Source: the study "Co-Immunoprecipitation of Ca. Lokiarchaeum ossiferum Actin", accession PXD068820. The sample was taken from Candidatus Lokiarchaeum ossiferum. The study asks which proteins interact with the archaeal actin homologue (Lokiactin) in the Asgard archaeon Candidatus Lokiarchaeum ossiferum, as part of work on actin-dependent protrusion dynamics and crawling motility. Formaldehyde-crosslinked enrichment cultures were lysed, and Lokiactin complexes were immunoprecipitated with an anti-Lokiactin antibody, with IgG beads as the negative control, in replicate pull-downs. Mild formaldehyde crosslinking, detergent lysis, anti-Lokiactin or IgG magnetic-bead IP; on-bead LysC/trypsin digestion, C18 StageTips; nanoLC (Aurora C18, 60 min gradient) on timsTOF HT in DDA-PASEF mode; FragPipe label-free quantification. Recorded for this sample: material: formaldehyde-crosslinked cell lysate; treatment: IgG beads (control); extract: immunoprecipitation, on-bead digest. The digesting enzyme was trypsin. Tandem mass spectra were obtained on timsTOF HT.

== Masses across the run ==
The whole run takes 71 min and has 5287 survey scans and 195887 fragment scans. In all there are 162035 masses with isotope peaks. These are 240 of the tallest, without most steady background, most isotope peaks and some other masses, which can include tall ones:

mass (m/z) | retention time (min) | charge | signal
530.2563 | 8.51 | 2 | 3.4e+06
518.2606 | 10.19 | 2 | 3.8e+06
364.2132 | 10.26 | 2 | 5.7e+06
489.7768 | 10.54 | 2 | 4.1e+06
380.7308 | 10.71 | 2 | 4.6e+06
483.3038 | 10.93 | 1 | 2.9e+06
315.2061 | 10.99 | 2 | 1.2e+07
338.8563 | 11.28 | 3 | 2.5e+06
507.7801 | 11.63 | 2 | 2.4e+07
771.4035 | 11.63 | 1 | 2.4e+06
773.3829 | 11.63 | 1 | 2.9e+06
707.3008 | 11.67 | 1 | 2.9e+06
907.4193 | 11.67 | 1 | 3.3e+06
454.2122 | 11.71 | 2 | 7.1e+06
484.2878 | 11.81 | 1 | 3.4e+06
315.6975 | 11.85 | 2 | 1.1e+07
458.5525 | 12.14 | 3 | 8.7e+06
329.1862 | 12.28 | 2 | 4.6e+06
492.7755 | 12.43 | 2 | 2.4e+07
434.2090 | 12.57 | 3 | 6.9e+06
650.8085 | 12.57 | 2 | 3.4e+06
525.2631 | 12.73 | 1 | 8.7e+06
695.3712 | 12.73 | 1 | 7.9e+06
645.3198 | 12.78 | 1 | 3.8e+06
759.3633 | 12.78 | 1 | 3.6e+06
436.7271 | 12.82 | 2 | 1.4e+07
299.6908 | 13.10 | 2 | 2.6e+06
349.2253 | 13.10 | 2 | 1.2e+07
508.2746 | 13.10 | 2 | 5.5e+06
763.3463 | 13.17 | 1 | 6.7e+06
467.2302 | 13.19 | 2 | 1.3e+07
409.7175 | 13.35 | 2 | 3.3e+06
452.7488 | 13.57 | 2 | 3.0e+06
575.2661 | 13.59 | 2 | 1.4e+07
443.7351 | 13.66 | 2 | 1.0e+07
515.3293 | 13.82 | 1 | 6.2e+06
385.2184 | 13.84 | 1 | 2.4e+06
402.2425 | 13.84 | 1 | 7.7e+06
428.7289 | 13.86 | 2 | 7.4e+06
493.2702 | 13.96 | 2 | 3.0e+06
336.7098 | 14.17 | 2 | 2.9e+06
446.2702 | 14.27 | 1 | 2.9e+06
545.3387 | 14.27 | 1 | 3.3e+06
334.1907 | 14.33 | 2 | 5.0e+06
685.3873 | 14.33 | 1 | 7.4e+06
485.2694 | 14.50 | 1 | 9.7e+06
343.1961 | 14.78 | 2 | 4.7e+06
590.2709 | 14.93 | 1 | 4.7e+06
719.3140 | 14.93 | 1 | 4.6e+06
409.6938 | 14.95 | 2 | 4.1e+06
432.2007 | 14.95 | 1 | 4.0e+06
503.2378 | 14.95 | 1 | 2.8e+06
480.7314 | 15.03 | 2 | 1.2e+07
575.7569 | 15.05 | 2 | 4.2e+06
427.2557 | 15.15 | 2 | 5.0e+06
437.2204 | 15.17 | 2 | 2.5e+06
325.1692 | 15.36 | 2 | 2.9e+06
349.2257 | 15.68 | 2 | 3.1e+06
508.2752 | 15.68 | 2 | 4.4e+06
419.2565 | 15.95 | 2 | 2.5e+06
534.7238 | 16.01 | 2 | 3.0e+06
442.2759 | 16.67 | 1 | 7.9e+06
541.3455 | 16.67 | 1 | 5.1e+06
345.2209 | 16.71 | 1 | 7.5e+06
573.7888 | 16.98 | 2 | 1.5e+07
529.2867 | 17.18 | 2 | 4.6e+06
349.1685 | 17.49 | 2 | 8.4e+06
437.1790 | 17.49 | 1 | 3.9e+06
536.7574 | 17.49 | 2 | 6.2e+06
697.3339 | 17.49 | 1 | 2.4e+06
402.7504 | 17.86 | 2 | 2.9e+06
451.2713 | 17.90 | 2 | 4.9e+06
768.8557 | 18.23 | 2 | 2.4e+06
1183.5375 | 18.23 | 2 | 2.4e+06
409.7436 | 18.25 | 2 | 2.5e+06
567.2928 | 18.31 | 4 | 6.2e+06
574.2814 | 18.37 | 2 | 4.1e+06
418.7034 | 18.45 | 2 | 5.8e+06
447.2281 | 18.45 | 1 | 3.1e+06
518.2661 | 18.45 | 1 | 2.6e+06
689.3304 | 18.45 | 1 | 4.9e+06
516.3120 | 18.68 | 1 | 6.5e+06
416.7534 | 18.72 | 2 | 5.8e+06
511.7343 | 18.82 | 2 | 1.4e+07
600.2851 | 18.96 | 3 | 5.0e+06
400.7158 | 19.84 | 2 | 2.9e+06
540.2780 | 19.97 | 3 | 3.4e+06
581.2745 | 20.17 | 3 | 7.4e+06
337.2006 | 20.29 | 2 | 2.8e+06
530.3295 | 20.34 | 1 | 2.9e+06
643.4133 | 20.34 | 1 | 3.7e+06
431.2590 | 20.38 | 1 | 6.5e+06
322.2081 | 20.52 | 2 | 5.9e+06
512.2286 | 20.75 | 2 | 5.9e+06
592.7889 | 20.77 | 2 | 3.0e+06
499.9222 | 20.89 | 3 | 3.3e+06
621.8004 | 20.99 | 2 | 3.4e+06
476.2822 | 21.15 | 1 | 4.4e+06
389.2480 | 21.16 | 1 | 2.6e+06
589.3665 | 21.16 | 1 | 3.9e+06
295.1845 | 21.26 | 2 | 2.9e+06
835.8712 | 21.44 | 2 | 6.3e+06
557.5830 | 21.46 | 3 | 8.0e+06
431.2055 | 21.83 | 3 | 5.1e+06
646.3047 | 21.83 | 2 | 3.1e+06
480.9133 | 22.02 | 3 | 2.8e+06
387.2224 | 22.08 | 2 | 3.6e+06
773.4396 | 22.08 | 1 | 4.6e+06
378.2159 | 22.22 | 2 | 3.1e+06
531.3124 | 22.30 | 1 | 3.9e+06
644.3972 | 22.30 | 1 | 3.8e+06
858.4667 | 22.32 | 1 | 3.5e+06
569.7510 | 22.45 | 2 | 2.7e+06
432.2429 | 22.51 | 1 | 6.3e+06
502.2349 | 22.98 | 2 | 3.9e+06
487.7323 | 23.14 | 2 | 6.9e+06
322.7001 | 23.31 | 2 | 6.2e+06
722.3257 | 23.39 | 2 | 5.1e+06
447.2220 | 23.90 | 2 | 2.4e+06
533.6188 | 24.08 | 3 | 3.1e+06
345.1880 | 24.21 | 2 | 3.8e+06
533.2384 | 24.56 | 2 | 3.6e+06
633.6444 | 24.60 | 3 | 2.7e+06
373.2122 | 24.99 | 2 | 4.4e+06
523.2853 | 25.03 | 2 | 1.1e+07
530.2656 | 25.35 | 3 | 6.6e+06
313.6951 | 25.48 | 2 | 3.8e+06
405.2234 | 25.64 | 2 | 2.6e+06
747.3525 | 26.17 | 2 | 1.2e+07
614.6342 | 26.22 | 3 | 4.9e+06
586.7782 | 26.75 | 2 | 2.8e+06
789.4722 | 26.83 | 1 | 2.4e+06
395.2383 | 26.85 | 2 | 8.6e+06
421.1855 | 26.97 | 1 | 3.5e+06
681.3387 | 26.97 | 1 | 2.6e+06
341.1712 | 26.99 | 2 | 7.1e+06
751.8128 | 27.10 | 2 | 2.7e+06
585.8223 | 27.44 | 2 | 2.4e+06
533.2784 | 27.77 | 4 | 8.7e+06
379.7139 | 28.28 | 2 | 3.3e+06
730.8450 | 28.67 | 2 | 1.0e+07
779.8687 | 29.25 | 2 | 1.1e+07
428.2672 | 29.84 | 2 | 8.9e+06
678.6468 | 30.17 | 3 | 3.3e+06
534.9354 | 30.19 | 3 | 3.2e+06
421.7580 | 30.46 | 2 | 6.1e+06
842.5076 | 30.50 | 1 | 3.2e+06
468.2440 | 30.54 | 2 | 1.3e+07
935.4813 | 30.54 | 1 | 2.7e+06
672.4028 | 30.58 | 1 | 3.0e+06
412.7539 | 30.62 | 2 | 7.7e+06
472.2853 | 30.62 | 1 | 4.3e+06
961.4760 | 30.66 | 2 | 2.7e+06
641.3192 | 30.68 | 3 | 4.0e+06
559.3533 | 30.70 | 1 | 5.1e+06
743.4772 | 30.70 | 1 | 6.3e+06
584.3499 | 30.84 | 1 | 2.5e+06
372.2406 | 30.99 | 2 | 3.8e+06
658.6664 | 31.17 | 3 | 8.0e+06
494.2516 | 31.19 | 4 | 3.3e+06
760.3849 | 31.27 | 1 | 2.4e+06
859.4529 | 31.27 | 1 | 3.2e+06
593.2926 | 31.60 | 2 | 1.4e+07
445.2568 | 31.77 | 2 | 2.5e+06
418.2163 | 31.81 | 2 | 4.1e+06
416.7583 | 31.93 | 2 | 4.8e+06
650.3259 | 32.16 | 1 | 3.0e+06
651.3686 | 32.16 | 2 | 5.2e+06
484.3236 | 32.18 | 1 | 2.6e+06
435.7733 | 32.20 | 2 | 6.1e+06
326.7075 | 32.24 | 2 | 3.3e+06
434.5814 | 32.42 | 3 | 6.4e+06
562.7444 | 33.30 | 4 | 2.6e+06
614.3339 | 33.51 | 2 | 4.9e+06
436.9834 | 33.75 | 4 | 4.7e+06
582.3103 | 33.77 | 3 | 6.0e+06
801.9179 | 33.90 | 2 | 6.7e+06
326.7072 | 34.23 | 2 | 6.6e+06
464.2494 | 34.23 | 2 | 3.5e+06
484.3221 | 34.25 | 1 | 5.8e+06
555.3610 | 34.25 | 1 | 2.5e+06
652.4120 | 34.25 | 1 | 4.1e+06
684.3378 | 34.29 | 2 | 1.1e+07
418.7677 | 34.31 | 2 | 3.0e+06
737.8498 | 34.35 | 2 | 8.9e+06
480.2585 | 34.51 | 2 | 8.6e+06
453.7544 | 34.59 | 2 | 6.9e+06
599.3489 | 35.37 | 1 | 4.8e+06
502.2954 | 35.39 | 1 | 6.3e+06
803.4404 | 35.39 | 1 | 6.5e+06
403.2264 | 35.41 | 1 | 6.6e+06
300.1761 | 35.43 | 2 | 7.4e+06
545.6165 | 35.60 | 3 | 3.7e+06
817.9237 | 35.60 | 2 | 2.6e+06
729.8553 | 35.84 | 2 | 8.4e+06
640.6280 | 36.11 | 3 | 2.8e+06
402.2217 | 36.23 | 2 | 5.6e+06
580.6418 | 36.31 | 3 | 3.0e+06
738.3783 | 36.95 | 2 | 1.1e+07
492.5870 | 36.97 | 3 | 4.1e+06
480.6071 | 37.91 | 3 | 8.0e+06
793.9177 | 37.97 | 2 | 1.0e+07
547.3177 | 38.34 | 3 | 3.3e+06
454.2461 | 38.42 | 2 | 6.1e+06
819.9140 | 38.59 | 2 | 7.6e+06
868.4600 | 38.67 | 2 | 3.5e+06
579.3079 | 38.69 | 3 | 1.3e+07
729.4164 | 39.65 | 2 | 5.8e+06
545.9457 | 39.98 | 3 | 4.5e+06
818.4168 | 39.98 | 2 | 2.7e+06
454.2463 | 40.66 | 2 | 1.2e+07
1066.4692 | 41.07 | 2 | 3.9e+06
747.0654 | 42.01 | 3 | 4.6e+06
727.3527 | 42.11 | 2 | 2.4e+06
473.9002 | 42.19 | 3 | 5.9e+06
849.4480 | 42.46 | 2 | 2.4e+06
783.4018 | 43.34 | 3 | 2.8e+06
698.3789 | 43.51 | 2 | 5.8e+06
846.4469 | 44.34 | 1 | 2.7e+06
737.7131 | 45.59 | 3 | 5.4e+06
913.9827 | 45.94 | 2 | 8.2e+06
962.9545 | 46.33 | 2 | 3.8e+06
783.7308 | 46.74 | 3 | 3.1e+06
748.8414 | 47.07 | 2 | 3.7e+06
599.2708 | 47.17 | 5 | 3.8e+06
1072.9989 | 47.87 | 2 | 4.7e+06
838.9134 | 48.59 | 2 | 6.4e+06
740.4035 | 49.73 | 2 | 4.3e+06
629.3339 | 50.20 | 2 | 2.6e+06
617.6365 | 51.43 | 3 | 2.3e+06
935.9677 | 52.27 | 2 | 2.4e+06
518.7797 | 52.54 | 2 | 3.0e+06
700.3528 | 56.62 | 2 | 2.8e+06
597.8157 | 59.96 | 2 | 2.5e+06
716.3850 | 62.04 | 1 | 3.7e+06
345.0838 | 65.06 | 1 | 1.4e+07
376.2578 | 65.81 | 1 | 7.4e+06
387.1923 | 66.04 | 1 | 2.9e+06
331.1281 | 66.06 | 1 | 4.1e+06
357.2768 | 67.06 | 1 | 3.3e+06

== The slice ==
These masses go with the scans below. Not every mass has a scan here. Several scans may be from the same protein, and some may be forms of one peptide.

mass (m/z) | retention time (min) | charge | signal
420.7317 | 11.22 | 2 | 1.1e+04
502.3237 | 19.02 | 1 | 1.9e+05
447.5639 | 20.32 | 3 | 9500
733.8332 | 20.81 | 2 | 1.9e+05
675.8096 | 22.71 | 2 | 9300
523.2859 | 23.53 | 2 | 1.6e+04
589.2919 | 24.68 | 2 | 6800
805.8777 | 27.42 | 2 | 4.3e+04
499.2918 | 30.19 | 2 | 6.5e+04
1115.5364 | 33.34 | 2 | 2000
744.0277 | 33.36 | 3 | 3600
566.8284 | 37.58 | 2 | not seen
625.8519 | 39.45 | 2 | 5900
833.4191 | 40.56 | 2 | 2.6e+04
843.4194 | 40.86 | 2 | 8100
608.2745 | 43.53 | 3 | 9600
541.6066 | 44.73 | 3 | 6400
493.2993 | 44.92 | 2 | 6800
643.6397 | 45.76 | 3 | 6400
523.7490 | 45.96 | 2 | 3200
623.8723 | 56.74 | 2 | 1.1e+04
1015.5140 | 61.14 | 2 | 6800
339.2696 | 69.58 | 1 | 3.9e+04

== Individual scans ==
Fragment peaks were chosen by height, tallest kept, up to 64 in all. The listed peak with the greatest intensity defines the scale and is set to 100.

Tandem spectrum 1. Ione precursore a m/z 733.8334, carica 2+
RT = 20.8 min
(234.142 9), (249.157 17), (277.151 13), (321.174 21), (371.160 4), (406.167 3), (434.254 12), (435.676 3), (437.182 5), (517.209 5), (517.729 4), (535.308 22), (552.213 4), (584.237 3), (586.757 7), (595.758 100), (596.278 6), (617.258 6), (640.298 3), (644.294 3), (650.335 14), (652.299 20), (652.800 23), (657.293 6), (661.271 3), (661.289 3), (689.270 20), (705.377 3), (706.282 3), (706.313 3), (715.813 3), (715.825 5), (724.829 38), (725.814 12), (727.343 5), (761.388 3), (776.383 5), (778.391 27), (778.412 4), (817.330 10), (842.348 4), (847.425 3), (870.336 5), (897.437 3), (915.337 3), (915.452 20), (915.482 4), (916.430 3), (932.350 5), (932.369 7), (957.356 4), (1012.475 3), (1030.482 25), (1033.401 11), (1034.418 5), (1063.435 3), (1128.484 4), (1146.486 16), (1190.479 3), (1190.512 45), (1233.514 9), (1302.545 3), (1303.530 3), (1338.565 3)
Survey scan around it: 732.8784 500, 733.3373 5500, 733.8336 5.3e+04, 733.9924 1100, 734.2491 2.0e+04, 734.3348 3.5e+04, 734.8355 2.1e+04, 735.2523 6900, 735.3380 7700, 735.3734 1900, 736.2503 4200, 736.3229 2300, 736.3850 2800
Fragment matches: 234.142 = y2 +SK; 321.174 = y3 +S; 434.254 = y4 +I; 535.308 = y5 +T; 650.335 = y6 +D; 778.391 = y7 +Q; 915.452 = y8 +H; 1030.482 = y9 +D; 1190.512 = y10 +C(cam); 595.758 = y10 2+; 652.299 = y11 2+ +I; 277.151 = b2 +YI; 437.182 = b3 +C(cam); 552.213 = b4 +D; 689.270 = b5 +H; 817.330 = b6 +Q; 932.350 = b7 +D; 1033.401 = b8 +T; 517.209 = b8 2+; 1146.486 = b9 +I; 1233.514 = b10 +S; 617.258 = b10 2+; 897.437 = y8-H2O; 1012.475 = y9-H2O; 586.757 = y10-H2O 2+; 915.337 = b7-NH3; 1128.484 = b9-H2O; 1302.545 = b11-H2O; 1303.530 = b11-NH3; 249.157 = a2; 661.271 = a5; 724.829 = prec-H2O 2+; 652.800 = y11 2+ 13C
Likeliest peptide: YIC(cam)DHQDTISSK, fair

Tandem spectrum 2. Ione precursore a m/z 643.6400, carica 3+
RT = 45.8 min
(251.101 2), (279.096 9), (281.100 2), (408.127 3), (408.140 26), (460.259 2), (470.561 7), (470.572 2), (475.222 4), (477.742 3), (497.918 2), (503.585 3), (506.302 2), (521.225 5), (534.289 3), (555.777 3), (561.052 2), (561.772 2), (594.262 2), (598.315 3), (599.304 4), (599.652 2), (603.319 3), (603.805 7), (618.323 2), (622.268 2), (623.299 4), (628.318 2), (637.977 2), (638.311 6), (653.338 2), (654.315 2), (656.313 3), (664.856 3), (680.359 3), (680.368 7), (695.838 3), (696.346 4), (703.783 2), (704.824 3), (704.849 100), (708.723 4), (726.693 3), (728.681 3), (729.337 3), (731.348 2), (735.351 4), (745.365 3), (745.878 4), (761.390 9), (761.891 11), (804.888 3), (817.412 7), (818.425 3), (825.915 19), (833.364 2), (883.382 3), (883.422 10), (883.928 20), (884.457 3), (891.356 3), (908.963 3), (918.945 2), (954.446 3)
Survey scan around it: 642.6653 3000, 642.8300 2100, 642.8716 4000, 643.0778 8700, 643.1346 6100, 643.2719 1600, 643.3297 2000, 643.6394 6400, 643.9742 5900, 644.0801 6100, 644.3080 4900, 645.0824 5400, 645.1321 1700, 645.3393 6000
Fragment matches: 680.359 = y6; 817.412 = y7 +H; 477.742 = y8 2+ +H; 534.289 = y9 2+ +L; 656.313 = y11 2+ +DE; 704.849 = y12 2+ +P; 761.390 = y13 2+ +I; 825.915 = y14 2+ +E; 883.422 = y15 2+ +D; 279.096 = b2 +YD; 408.140 = b3 +E; 521.225 = b4 +I; 695.838 = y12-H2O 2+; 696.346 = y12-NH3 2+; 833.364 = b14-H2O 2+; 251.101 = a2; 761.891 = y13 2+ 13C; 883.928 = y15 2+ 13C
Likeliest peptide: YDEIPDELHHAFDTVK, firm
Protein: Methionine aminopeptidase 1, mitochondrial (NEF87_003172, A0ABY6HVJ2)

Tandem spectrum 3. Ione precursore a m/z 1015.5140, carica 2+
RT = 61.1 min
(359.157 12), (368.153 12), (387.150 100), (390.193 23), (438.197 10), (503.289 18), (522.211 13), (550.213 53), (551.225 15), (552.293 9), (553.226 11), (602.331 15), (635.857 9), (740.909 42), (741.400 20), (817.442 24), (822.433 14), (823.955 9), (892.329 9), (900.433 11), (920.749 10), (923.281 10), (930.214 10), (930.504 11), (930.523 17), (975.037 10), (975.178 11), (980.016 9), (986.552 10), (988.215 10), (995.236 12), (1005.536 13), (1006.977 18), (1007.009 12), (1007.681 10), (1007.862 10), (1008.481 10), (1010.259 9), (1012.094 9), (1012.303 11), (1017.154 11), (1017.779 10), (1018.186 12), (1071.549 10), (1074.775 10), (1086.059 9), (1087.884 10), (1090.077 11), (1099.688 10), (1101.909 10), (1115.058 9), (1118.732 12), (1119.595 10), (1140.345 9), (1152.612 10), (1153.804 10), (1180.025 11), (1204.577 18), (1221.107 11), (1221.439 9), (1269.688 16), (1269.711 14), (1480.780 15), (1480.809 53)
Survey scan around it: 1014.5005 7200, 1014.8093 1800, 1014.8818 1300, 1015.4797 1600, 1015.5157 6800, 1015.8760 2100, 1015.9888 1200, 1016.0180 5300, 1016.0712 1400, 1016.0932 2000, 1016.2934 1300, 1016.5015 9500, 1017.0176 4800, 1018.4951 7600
Fragment matches: 390.193 = y3 +NEK; 503.289 = y4 +I; 817.442 = y7 +NSI; 930.523 = y8 +L; 1269.711 = y11 +PEL; 1480.809 = y13 +PN; 740.909 = y13 2+; 822.433 = y14 2+ +Y; 387.150 = b3 +(ac)-SQE; 550.213 = b4 +Y; 359.157 = a3; 1007.009 = prec-NH3 2+; 438.197 = int PNPE
Likeliest peptide: (ac)-SQEYPNPELLNSIINEK, good
Protein: Methionine aminopeptidase 1, mitochondrial (NEF87_003172, A0ABY6HVJ2)

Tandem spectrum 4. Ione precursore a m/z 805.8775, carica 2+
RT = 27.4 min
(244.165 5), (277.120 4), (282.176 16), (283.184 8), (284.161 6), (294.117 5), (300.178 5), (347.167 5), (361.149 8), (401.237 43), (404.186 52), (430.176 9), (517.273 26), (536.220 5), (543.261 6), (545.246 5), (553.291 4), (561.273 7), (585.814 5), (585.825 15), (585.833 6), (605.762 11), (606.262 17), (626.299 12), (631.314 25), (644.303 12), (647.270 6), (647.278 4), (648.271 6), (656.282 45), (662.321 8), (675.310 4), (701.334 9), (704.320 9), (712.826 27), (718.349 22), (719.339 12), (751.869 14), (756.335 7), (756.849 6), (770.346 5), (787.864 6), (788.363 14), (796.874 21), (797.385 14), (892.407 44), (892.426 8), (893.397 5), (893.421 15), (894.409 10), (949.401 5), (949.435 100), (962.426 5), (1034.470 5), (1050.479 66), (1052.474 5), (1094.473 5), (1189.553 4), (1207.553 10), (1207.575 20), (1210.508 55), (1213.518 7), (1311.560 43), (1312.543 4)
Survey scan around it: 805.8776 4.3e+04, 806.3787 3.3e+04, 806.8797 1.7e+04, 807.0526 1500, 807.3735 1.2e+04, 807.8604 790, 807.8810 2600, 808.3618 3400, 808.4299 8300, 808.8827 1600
Fragment matches: -
Likeliest peptide: unknown

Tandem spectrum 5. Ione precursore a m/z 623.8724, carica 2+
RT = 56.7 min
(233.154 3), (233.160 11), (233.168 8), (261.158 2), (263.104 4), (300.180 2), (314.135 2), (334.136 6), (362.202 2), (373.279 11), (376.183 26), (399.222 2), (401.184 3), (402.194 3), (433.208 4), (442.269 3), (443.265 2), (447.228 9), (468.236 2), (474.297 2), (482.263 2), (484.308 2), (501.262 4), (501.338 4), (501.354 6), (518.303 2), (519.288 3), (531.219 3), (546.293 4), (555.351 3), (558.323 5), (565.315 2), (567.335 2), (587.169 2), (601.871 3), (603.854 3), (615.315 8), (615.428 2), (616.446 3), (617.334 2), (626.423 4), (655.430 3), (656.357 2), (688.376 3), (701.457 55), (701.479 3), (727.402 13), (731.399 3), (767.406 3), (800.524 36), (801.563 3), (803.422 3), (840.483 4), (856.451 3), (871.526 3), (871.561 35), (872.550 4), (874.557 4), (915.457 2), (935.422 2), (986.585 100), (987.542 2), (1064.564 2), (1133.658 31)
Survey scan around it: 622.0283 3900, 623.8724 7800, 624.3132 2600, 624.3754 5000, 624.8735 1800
Fragment matches: 373.279 = y3 +ILK; 501.338 = y4 +Q; 701.457 = y6 +SL; 800.524 = y7 +V; 871.561 = y8 +A; 986.585 = y9 +D; 1133.658 = y10 +F; 567.335 = y10 2+; 261.158 = b2 +IF; 376.183 = b3 +D; 447.228 = b4 +A; 546.293 = b5 +V; 987.542 = b9; 484.308 = y4-NH3; 558.323 = y10-H2O 2+; 615.315 = b6-H2O; 856.451 = b8-H2O; 233.168 = a2; 263.104 = int FD; 433.208 = int FDAV; 442.269 = int SLQI
Likeliest peptide: IFDAVSLQILK, firm
Protein: Uridylate kinase (NEF87_002634, A0ABY6HV60)

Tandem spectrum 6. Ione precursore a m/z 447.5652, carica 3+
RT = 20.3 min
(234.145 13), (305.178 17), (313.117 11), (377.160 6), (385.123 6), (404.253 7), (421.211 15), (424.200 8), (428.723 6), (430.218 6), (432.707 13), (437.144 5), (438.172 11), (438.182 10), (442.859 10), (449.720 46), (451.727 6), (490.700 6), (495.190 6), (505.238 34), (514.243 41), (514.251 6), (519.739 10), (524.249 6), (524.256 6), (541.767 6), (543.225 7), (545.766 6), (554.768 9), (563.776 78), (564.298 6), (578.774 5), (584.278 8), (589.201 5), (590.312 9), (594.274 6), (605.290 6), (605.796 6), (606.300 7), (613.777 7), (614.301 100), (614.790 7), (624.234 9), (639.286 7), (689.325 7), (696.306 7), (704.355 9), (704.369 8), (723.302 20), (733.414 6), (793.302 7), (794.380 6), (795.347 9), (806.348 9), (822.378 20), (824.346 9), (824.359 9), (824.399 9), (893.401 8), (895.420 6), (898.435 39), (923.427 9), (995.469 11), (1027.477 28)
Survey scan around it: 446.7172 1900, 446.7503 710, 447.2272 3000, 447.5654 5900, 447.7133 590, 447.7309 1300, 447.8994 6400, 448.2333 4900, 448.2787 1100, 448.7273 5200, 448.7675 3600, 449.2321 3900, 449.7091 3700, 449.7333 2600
Fragment matches: 234.145 = y2 +SK; 305.178 = y3 +A; 404.253 = y4 +V; 590.312 = y6 +DA; 704.355 = y7 +N; 421.211 = y8 2+ +H; 898.435 = y9 +G; 449.720 = y9 2+; 1027.477 = y10 +E; 514.243 = y10 2+; 563.776 = y11 2+ +V; 614.301 = y12 2+ +T; 505.238 = y10-H2O 2+; 554.768 = y11-H2O 2+; 605.290 = y12-H2O 2+; 545.766 = b11-NH3 2+; 438.172 = int EGHN; 605.796 = y12-H2O 2+ 13C; 606.300 = y12-H2O 2+ 13C2
Likeliest peptide: LTVEGHNDAVASK, firm
Protein: Phosphoglucomutase/phosphomannomutase (NEF87_004644, A0ABY6I0Y3)

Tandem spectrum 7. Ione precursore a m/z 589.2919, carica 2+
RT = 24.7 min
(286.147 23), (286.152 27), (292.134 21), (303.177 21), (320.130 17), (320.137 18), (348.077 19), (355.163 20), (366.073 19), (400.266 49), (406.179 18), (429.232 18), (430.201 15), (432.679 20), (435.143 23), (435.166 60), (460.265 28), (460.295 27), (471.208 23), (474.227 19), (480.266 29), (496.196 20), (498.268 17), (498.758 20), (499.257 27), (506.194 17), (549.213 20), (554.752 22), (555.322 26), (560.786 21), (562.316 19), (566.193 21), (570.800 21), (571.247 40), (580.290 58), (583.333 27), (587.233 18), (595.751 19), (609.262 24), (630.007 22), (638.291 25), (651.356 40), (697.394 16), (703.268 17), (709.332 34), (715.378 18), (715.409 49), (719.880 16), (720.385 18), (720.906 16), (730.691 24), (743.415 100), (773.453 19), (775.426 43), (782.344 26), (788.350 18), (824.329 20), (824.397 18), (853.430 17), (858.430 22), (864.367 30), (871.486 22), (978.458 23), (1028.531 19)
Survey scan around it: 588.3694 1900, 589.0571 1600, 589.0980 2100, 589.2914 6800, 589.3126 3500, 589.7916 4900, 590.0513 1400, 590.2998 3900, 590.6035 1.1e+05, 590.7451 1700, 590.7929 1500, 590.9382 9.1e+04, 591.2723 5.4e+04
Fragment matches: 303.177 = y3 +GAR; 743.415 = y8; 858.430 = y9 +D; 320.137 = b3 +(pyro)-QAH; 435.166 = b4 +D; 549.213 = b6 +GG; 286.152 = y3-NH3; 978.458 = y10-NH3; 580.290 = prec-H2O 2+
Likeliest peptide: (pyro)-QAHDGGVNLGAR, good
Protein: Methionine aminopeptidase 1, mitochondrial (NEF87_003172, A0ABY6HVJ2)

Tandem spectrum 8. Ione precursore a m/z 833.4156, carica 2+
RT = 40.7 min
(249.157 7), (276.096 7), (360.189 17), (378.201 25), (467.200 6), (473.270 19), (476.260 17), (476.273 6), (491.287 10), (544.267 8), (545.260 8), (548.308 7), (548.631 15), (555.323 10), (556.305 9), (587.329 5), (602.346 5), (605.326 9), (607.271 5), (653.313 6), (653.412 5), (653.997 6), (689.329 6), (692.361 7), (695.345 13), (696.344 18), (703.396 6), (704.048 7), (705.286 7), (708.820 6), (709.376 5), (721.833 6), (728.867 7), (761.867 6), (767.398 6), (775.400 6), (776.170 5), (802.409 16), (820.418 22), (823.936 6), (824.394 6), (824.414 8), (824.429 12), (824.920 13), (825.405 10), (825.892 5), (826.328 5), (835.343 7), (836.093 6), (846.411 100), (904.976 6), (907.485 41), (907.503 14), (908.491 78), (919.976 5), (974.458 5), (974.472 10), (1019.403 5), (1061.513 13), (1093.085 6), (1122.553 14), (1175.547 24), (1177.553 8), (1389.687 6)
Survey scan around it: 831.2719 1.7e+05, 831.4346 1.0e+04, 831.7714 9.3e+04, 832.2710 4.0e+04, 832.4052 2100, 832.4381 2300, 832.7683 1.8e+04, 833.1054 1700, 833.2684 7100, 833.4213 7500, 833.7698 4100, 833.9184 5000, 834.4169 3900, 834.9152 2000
Fragment matches: 476.260 = y4; 846.411 = y8; 974.472 = y9 +Q; 1061.513 = y10 +S; 1175.547 = y11 +N; 1389.687 = y13 +TL; 695.345 = y13 2+; 378.201 = b3 +YIT; 491.287 = b4 +L; 605.326 = b5 +N; 692.361 = b6 +S; 820.418 = b7 +Q; 360.189 = b3-H2O; 473.270 = b4-H2O; 587.329 = b5-H2O; 802.409 = b7-H2O; 249.157 = a2; 824.414 = prec-H2O 2+; 824.920 = prec-H2O 2+ 13C
Likeliest peptide: YITLNSQPDGTFPGR, firm
Protein: Phosphoglucomutase/phosphomannomutase (NEF87_004644, A0ABY6I0Y3)

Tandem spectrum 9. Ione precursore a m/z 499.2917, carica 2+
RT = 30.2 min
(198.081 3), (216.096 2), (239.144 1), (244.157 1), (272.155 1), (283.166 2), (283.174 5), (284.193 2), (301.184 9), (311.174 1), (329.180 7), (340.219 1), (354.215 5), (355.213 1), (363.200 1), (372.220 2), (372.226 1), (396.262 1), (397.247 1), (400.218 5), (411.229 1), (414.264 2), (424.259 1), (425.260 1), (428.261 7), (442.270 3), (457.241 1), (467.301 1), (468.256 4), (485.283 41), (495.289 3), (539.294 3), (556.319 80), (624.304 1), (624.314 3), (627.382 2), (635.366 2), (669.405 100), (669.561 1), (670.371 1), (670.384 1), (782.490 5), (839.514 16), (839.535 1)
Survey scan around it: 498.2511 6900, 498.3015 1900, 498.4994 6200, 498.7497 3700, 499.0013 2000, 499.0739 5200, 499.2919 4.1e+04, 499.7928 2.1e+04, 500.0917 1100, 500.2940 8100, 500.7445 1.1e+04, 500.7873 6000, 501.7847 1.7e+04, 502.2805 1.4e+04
Fragment matches: 329.180 = b3 +AKE; 442.270 = b4 +L; 556.319 = b5 +N; 669.405 = b6 +I; 539.294 = y5-NH3; 311.174 = b3-H2O; 424.259 = b4-H2O; 301.184 = a3
Likeliest peptide: AKELNIRPG, fair
Protein: Ribonuclease Z (rnz, A0ABY6HND0), if the peptide is right

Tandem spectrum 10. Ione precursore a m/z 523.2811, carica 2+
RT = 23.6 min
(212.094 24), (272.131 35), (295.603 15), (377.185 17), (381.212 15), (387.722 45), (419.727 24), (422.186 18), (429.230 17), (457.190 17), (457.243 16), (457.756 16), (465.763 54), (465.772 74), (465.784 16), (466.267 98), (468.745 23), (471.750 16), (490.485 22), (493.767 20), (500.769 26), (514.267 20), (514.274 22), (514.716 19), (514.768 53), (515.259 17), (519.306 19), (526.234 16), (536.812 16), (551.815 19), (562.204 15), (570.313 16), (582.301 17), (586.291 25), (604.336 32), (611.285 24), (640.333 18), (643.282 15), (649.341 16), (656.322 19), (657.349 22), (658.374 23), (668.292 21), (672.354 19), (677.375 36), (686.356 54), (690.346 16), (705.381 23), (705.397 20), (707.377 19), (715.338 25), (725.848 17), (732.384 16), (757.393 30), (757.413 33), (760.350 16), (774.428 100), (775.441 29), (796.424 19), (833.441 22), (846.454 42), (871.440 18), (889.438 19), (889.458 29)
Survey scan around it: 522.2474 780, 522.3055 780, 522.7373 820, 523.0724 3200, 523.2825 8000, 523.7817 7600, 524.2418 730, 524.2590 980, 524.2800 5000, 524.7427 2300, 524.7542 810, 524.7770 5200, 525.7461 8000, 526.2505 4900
Fragment matches: 677.375 = y6; 774.428 = y7 +P; 387.722 = y7 2+; 465.763 = y8 2+ +R; 272.131 = b2 +DR; 686.356 = b6; 757.393 = b7 +A; 871.440 = b8 +N; 514.274 = prec-H2O 2+; 514.768 = prec-NH3 2+
Likeliest peptide: DRPGFIANR, firm
Protein: Fatty acid oxidation complex subunit alpha (NEF87_005038, A0ABY6HZE6)

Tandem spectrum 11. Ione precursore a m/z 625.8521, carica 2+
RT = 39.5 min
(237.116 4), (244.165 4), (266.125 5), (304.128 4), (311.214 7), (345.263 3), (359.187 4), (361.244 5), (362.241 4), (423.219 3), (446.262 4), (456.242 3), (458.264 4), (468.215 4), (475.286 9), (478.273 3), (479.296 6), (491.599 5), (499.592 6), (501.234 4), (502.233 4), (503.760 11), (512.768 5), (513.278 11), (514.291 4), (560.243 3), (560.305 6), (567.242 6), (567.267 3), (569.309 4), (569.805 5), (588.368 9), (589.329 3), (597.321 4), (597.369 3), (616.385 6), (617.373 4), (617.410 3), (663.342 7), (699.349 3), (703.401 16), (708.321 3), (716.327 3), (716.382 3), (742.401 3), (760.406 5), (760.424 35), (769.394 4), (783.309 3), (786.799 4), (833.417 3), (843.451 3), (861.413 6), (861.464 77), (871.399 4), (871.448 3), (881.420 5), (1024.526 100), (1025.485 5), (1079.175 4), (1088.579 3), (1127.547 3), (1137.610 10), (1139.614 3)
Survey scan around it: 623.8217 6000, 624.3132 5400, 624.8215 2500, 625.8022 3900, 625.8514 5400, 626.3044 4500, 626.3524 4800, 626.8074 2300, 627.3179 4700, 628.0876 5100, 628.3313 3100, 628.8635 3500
Fragment matches: 361.244 = y3 +TIK; 475.286 = y4 +N; 588.368 = y5 +I; 703.401 = y6 +D; 760.424 = y7 +G; 861.464 = y8 +T; 1024.526 = y9 +Y; 512.768 = y9 2+; 1137.610 = y10 +L; 569.309 = y10 2+; 458.264 = y4-NH3; 742.401 = y7-H2O; 843.451 = y8-H2O; 503.760 = y9-H2O 2+; 560.305 = y10-H2O 2+; 362.241 = a3
Likeliest peptide: ILYTGDINTIK, firm
Protein: Ribonuclease J (NEF87_002749, A0ABY6HSI3)

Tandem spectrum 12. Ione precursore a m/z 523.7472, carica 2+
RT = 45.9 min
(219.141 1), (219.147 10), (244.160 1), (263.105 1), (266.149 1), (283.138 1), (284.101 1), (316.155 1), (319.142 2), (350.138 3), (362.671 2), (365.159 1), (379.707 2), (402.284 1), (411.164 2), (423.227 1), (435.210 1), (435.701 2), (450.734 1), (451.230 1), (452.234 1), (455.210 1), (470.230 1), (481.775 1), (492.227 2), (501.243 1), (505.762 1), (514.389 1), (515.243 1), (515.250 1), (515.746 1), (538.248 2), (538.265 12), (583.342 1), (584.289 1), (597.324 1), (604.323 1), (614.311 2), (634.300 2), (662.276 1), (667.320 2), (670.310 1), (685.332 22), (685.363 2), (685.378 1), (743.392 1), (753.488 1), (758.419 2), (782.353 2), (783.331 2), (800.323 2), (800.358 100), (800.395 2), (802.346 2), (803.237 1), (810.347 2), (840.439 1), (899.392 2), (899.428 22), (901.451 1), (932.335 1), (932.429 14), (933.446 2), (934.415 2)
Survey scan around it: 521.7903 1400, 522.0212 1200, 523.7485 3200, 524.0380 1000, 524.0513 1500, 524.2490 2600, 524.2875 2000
Fragment matches: 451.230 = y3 +FER; 538.265 = y4 +S; 685.332 = y5 +F; 800.358 = y6 +D; 899.428 = y7 +V; 667.320 = y5-H2O; 782.353 = y6-H2O; 783.331 = y6-NH3; 219.147 = a2; 515.243 = prec-NH3 2+; 263.105 = int DF; 350.138 = int DFS
Likeliest peptide: FVDFSFER, firm
Protein: KaiC domain-containing protein (NEF87_000829, A0ABY6HM12)

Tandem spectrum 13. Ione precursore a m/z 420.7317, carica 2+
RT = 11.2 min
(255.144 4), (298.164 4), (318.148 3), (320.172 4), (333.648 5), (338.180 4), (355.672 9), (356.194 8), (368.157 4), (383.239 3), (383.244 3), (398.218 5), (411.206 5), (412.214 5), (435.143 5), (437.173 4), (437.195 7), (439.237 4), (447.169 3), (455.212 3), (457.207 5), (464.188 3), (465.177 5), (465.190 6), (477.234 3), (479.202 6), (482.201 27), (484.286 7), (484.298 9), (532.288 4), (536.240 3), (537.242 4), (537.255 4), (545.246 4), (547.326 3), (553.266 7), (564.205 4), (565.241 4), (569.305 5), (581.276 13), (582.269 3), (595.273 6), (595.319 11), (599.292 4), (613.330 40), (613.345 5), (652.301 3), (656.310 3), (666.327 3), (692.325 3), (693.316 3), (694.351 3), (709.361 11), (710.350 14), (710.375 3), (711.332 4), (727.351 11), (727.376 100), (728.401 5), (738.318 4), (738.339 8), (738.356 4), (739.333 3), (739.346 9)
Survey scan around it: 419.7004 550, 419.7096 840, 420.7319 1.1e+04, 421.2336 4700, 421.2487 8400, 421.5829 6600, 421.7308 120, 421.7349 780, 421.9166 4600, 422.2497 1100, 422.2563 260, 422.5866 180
Fragment matches: 383.239 = y3 +HVK; 484.286 = y4 +T; 613.330 = y5 +E; 727.376 = y6 +N; 694.351 = b6; 595.319 = y5-H2O; 298.164 = y5-H2O 2+; 709.361 = y6-H2O; 710.350 = y6-NH3; 355.672 = y6-NH3 2+; 412.214 = prec-NH3 2+; 320.172 = int THV-H2O; 338.180 = int THV; 368.157 = int ETH; 482.201 = int NETH
Likeliest peptide: INETHVK, firm
Protein: Phosphoglucomutase/phosphomannomutase (NEF87_004644, A0ABY6I0Y3)

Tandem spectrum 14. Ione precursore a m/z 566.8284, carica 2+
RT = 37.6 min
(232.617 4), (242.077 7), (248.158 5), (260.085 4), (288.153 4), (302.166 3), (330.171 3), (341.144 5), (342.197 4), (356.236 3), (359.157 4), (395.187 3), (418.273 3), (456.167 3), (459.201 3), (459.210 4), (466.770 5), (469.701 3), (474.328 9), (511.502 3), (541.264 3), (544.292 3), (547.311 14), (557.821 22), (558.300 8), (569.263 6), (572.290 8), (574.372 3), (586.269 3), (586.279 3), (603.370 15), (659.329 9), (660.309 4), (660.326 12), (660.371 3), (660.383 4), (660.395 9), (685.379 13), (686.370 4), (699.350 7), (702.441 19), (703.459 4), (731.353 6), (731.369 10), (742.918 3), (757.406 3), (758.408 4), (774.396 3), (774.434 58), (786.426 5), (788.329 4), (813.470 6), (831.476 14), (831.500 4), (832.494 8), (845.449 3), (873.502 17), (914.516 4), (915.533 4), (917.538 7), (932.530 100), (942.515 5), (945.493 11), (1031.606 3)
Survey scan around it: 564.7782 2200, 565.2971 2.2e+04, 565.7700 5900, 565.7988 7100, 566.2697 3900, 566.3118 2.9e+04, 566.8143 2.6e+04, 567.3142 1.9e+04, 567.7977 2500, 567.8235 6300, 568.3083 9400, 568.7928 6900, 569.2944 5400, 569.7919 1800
Fragment matches: 248.158 = y2 +TK; 474.328 = y4 +LI; 603.370 = y5 +E; 702.441 = y6 +V; 831.476 = y7 +E; 932.530 = y8 +T; 466.770 = y8 2+; 1031.606 = y9 +V; 302.166 = b3 +TVT; 659.329 = b6 +EVE; 813.470 = y7-H2O; 914.516 = y8-H2O; 557.821 = prec-H2O 2+; 459.210 = int TEVE
Likeliest peptide: TVTEVELITK, firm
Protein: Methionine aminopeptidase 1, mitochondrial (NEF87_003172, A0ABY6HVJ2)

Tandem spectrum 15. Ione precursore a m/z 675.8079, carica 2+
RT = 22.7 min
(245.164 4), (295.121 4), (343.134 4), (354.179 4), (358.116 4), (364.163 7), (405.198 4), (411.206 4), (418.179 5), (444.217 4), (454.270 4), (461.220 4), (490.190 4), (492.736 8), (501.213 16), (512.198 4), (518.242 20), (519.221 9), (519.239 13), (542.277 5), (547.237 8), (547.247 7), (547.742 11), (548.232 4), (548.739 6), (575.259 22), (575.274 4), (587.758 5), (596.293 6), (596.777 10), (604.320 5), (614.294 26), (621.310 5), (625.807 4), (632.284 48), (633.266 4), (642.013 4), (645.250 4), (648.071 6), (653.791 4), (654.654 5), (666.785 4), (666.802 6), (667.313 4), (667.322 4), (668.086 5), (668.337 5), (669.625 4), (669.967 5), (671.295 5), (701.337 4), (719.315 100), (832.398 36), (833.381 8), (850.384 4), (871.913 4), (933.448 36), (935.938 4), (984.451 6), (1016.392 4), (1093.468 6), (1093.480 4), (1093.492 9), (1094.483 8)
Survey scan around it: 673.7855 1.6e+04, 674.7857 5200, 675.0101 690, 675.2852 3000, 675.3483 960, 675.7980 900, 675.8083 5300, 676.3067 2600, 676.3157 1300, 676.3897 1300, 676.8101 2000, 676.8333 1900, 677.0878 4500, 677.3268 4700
Fragment matches: 364.163 = y3 +C(cam)GK; 518.242 = y5 +PG; 575.259 = y6 +G; 632.284 = y7 +G; 719.315 = y8 +S; 832.398 = y9 +I; 933.448 = y10 +T; 1093.480 = y11 +C(cam); 547.237 = y11 2+; 596.777 = y12 2+ +V; 418.179 = b4; 519.221 = b5 +T; 833.381 = b9; 501.213 = b5-H2O; 614.294 = b6-H2O; 701.337 = b7-H2O; 666.802 = prec-H2O 2+
Likeliest peptide: GTVC(cam)TISGGPGC(cam)GK, firm
Protein: KaiC domain-containing protein (NEF87_000829, A0ABY6HM12)

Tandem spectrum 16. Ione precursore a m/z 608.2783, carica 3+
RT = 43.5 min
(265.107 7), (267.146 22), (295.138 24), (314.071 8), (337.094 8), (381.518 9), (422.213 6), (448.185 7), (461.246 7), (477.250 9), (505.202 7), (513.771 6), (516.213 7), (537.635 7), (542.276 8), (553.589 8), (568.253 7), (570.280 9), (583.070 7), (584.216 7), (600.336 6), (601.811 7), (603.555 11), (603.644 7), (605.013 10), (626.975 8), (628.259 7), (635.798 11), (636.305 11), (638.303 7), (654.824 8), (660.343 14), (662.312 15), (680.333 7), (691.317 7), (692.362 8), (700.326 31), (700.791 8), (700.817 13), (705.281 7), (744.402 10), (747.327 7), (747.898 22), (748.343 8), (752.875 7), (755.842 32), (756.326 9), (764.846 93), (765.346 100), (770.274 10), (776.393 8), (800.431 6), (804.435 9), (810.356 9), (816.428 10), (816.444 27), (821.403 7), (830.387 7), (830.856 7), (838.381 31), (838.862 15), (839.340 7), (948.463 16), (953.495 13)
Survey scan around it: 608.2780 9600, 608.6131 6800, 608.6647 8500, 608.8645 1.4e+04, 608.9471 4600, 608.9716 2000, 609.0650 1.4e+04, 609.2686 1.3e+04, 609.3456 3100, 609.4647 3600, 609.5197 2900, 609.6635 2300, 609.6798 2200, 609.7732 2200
Fragment matches: 461.246 = y3 +WQK; 660.343 = y6 +GAA; 816.444 = y8 +GV; 953.495 = y9 +H; 477.250 = y9 2+; 570.280 = y11 2+ +DA; 635.798 = y12 2+ +M; 700.326 = y13 2+ +E; 764.846 = y14 2+ +E; 838.381 = y15 2+ +F; 295.138 = b2 +FF; 838.862 = b15 2+; 691.317 = y13-H2O 2+; 755.842 = y14-H2O 2+; 756.326 = y14-NH3 2+; 267.146 = a2; 636.305 = y12 2+ 13C; 765.346 = y14 2+ 13C
Likeliest peptide: FFEEMDAHGVGAAWQK, firm
Protein: Methionine aminopeptidase 1, mitochondrial (NEF87_003172, A0ABY6HVJ2)

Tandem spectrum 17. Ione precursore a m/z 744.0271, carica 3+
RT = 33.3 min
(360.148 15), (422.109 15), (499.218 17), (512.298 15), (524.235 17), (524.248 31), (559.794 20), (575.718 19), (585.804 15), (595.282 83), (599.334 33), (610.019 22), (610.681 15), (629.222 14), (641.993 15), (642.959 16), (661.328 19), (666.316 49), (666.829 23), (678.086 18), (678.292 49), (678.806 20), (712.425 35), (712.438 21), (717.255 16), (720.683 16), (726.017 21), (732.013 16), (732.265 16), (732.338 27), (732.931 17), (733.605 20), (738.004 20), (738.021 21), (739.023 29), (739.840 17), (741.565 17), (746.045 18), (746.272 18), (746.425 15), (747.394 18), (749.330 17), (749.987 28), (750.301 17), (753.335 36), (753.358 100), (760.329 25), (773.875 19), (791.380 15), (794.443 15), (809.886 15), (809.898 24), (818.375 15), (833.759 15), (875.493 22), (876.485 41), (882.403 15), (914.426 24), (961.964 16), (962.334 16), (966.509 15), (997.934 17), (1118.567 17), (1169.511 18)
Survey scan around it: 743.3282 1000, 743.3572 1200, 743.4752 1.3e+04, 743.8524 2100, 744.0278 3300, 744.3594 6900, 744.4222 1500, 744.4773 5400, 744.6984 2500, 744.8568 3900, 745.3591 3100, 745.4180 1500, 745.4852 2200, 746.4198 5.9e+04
Fragment matches: 524.248 = y4; 595.282 = y5 +A; 666.316 = y6 +A; 753.358 = y7 +S; 1169.511 = y12; 678.292 = y14 2+ +GE; 599.334 = b5; 712.425 = b6 +I; 875.493 = b7 +Y; 1118.567 = b10 +GEG; 559.794 = b10 2+; 666.829 = b13-NH3 2+; 773.875 = b15-H2O 2+; 809.886 = b16-NH3 2+; 738.021 = prec-H2O 3+; 360.148 = int GSSQ
Likeliest peptide: KLEEVIYGEGGSSQSAAGEYR, good
Protein: Uridylate kinase (NEF87_002634, A0ABY6HV60)

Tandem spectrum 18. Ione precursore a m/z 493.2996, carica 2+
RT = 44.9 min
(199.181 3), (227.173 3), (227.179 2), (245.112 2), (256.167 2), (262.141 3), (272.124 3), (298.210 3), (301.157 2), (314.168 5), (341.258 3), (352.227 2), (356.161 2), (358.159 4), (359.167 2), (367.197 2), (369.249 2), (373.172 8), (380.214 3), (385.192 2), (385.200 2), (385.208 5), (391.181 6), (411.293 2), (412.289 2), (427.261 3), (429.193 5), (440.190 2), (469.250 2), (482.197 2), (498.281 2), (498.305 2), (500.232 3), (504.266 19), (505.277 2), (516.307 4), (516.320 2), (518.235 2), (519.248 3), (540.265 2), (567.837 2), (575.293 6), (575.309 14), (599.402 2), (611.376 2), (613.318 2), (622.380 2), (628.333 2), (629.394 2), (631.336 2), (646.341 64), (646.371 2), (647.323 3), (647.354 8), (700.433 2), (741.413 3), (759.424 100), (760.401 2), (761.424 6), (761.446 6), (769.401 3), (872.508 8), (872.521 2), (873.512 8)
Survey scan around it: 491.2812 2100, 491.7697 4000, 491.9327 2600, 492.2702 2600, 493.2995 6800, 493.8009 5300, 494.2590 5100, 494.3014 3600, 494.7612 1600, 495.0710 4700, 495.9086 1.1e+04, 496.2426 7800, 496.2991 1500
Fragment matches: 262.141 = y2 +DK; 391.181 = y3 +E; 504.266 = y4 +L; 575.309 = y5 +A; 646.341 = y6 +A; 759.424 = y7 +I; 380.214 = y7 2+; 872.508 = y8 +L; 227.173 = b2 +LL; 411.293 = b4 +IA; 245.112 = y2-NH3; 373.172 = y3-H2O; 628.333 = y6-H2O; 741.413 = y7-H2O; 199.181 = a2; 256.167 = int IAA; 298.210 = int LIA; 314.168 = int ALE; 358.159 = int LED; 369.249 = int LIAA; 385.208 = int AALE; 873.512 = y8 13C
Likeliest peptide: LLIAALEDK, firm
Protein: Uridylate kinase (NEF87_002634, A0ABY6HV60)

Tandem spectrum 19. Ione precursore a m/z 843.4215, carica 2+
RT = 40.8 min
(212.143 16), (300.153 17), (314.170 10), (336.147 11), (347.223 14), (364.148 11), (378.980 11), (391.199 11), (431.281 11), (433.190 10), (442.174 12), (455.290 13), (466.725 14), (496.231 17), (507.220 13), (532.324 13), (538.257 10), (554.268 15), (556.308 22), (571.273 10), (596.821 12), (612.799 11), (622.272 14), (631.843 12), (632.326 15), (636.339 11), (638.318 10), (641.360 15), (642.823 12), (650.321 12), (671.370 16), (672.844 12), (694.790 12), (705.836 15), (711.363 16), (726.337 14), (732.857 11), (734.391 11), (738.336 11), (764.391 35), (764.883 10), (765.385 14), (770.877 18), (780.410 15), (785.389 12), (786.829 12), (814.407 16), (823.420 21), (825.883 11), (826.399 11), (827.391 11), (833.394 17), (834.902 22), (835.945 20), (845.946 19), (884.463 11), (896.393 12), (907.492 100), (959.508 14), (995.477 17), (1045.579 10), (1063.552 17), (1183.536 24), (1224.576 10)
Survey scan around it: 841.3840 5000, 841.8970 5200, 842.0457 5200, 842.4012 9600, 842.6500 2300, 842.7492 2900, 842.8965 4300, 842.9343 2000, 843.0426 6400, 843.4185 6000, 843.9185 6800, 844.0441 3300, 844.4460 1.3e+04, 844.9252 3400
Fragment matches: -
Likeliest peptide: unassigned

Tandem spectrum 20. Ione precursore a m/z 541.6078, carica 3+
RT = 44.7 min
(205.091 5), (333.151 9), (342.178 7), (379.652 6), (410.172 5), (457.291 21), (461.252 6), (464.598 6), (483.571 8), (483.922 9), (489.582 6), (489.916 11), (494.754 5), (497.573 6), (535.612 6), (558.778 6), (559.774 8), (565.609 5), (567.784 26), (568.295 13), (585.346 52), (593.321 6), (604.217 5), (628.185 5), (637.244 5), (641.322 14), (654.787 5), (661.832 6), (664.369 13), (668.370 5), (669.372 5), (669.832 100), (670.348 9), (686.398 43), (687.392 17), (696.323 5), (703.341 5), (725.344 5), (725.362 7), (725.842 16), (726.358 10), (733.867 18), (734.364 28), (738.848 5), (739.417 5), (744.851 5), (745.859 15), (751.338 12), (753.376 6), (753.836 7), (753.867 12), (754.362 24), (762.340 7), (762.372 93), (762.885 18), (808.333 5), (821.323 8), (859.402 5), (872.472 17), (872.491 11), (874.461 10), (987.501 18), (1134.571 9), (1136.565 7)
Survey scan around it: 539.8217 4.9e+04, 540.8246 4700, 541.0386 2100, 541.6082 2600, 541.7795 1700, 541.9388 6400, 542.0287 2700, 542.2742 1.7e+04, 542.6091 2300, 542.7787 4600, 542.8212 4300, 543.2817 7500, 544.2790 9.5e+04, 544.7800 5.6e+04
Fragment matches: 457.291 = y4; 585.346 = y5 +Q; 686.398 = y6 +T; 872.472 = y7 +W; 987.501 = y8 +D; 1134.571 = y9 +F; 567.784 = y9 2+; 641.322 = y10 2+ +F; 669.832 = y11 2+ +G; 733.867 = y12 2+ +Q; 762.372 = y13 2+ +G; 342.178 = b4; 751.338 = b7 +FFD; 738.848 = b13 2+; 669.372 = y6-NH3; 558.778 = y9-H2O 2+; 725.344 = y12-NH3 2+; 753.376 = y13-H2O 2+; 753.867 = y13-NH3 2+; 535.612 = prec-H2O 3+; 410.172 = int FFD; 734.364 = y12 2+ 13C
Likeliest peptide: VGQGFFDWTQGRPK, firm
Protein: Fatty acid oxidation complex subunit alpha (NEF87_005038, A0ABY6HZE6)

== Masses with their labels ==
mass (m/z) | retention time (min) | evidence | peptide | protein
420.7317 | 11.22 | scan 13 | INETHVK | Phosphoglucomutase/phosphomannomutase (A0ABY6I0Y3)
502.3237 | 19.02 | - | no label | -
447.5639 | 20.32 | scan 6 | LTVEGHNDAVASK | Phosphoglucomutase/phosphomannomutase (A0ABY6I0Y3)
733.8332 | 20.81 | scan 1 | YIC(cam)DHQDTISSK (uncertain) | -
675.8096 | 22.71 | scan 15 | GTVC(cam)TISGGPGC(cam)GK | KaiC domain-containing protein (A0ABY6HM12)
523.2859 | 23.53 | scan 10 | DRPGFIANR | Fatty acid oxidation complex subunit alpha (A0ABY6HZE6)
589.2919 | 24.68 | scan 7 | (pyro)-QAHDGGVNLGAR | Methionine aminopeptidase 1, mitochondrial (A0ABY6HVJ2)
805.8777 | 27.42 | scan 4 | no label | -
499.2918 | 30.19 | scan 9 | AKELNIRPG (uncertain) | rnz, if the peptide is right
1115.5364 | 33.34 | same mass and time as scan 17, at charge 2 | KLEEVIYGEGGSSQSAAGEYR | Uridylate kinase (A0ABY6HV60)
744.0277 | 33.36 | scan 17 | KLEEVIYGEGGSSQSAAGEYR | Uridylate kinase (A0ABY6HV60)
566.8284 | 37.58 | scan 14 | TVTEVELITK | Methionine aminopeptidase 1, mitochondrial (A0ABY6HVJ2)
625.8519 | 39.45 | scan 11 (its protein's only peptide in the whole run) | ILYTGDINTIK | Ribonuclease J (A0ABY6HSI3) (rests on one peptide)
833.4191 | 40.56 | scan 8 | YITLNSQPDGTFPGR | Phosphoglucomutase/phosphomannomutase (A0ABY6I0Y3)
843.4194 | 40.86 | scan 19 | no label | -
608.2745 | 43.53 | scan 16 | FFEEMDAHGVGAAWQK | Methionine aminopeptidase 1, mitochondrial (A0ABY6HVJ2)
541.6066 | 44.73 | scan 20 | VGQGFFDWTQGRPK | Fatty acid oxidation complex subunit alpha (A0ABY6HZE6)
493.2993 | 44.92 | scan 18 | LLIAALEDK | Uridylate kinase (A0ABY6HV60)
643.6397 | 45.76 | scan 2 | YDEIPDELHHAFDTVK | Methionine aminopeptidase 1, mitochondrial (A0ABY6HVJ2)
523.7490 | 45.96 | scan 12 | FVDFSFER | KaiC domain-containing protein (A0ABY6HM12)
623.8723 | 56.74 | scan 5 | IFDAVSLQILK | Uridylate kinase (A0ABY6HV60)
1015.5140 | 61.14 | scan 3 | (ac)-SQEYPNPELLNSIINEK | Methionine aminopeptidase 1, mitochondrial (A0ABY6HVJ2)
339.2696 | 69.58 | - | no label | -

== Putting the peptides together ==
- Scans 2, 3, 7, 14 and 16: 5 peptides of Methionine aminopeptidase 1, mitochondrial (NEF87_003172, A0ABY6HVJ2). These scans cover residues 2-18, 166-175, 204-219, 274-289 and 335-346 of its 405 residues.
- Scans 5, 17 and 18: 3 peptides of Uridylate kinase (NEF87_002634, A0ABY6HV60). These scans cover residues 82-90 and 169-200 of its 238 residues.
- Scans 6, 8 and 13: 3 peptides of Phosphoglucomutase/phosphomannomutase (NEF87_004644, A0ABY6I0Y3). These scans cover residues 155-161, 201-215 and 449-461 of its 480 residues.
- Scans 10 and 20: 2 peptides of Fatty acid oxidation complex subunit alpha (NEF87_005038, A0ABY6HZE6). These scans cover residues 190-198 and 283-296 of its 389 residues.
- Scans 12 and 15: 2 peptides of KaiC domain-containing protein (NEF87_000829, A0ABY6HM12). These scans cover residues 26-39 and 92-99 of its 263 residues.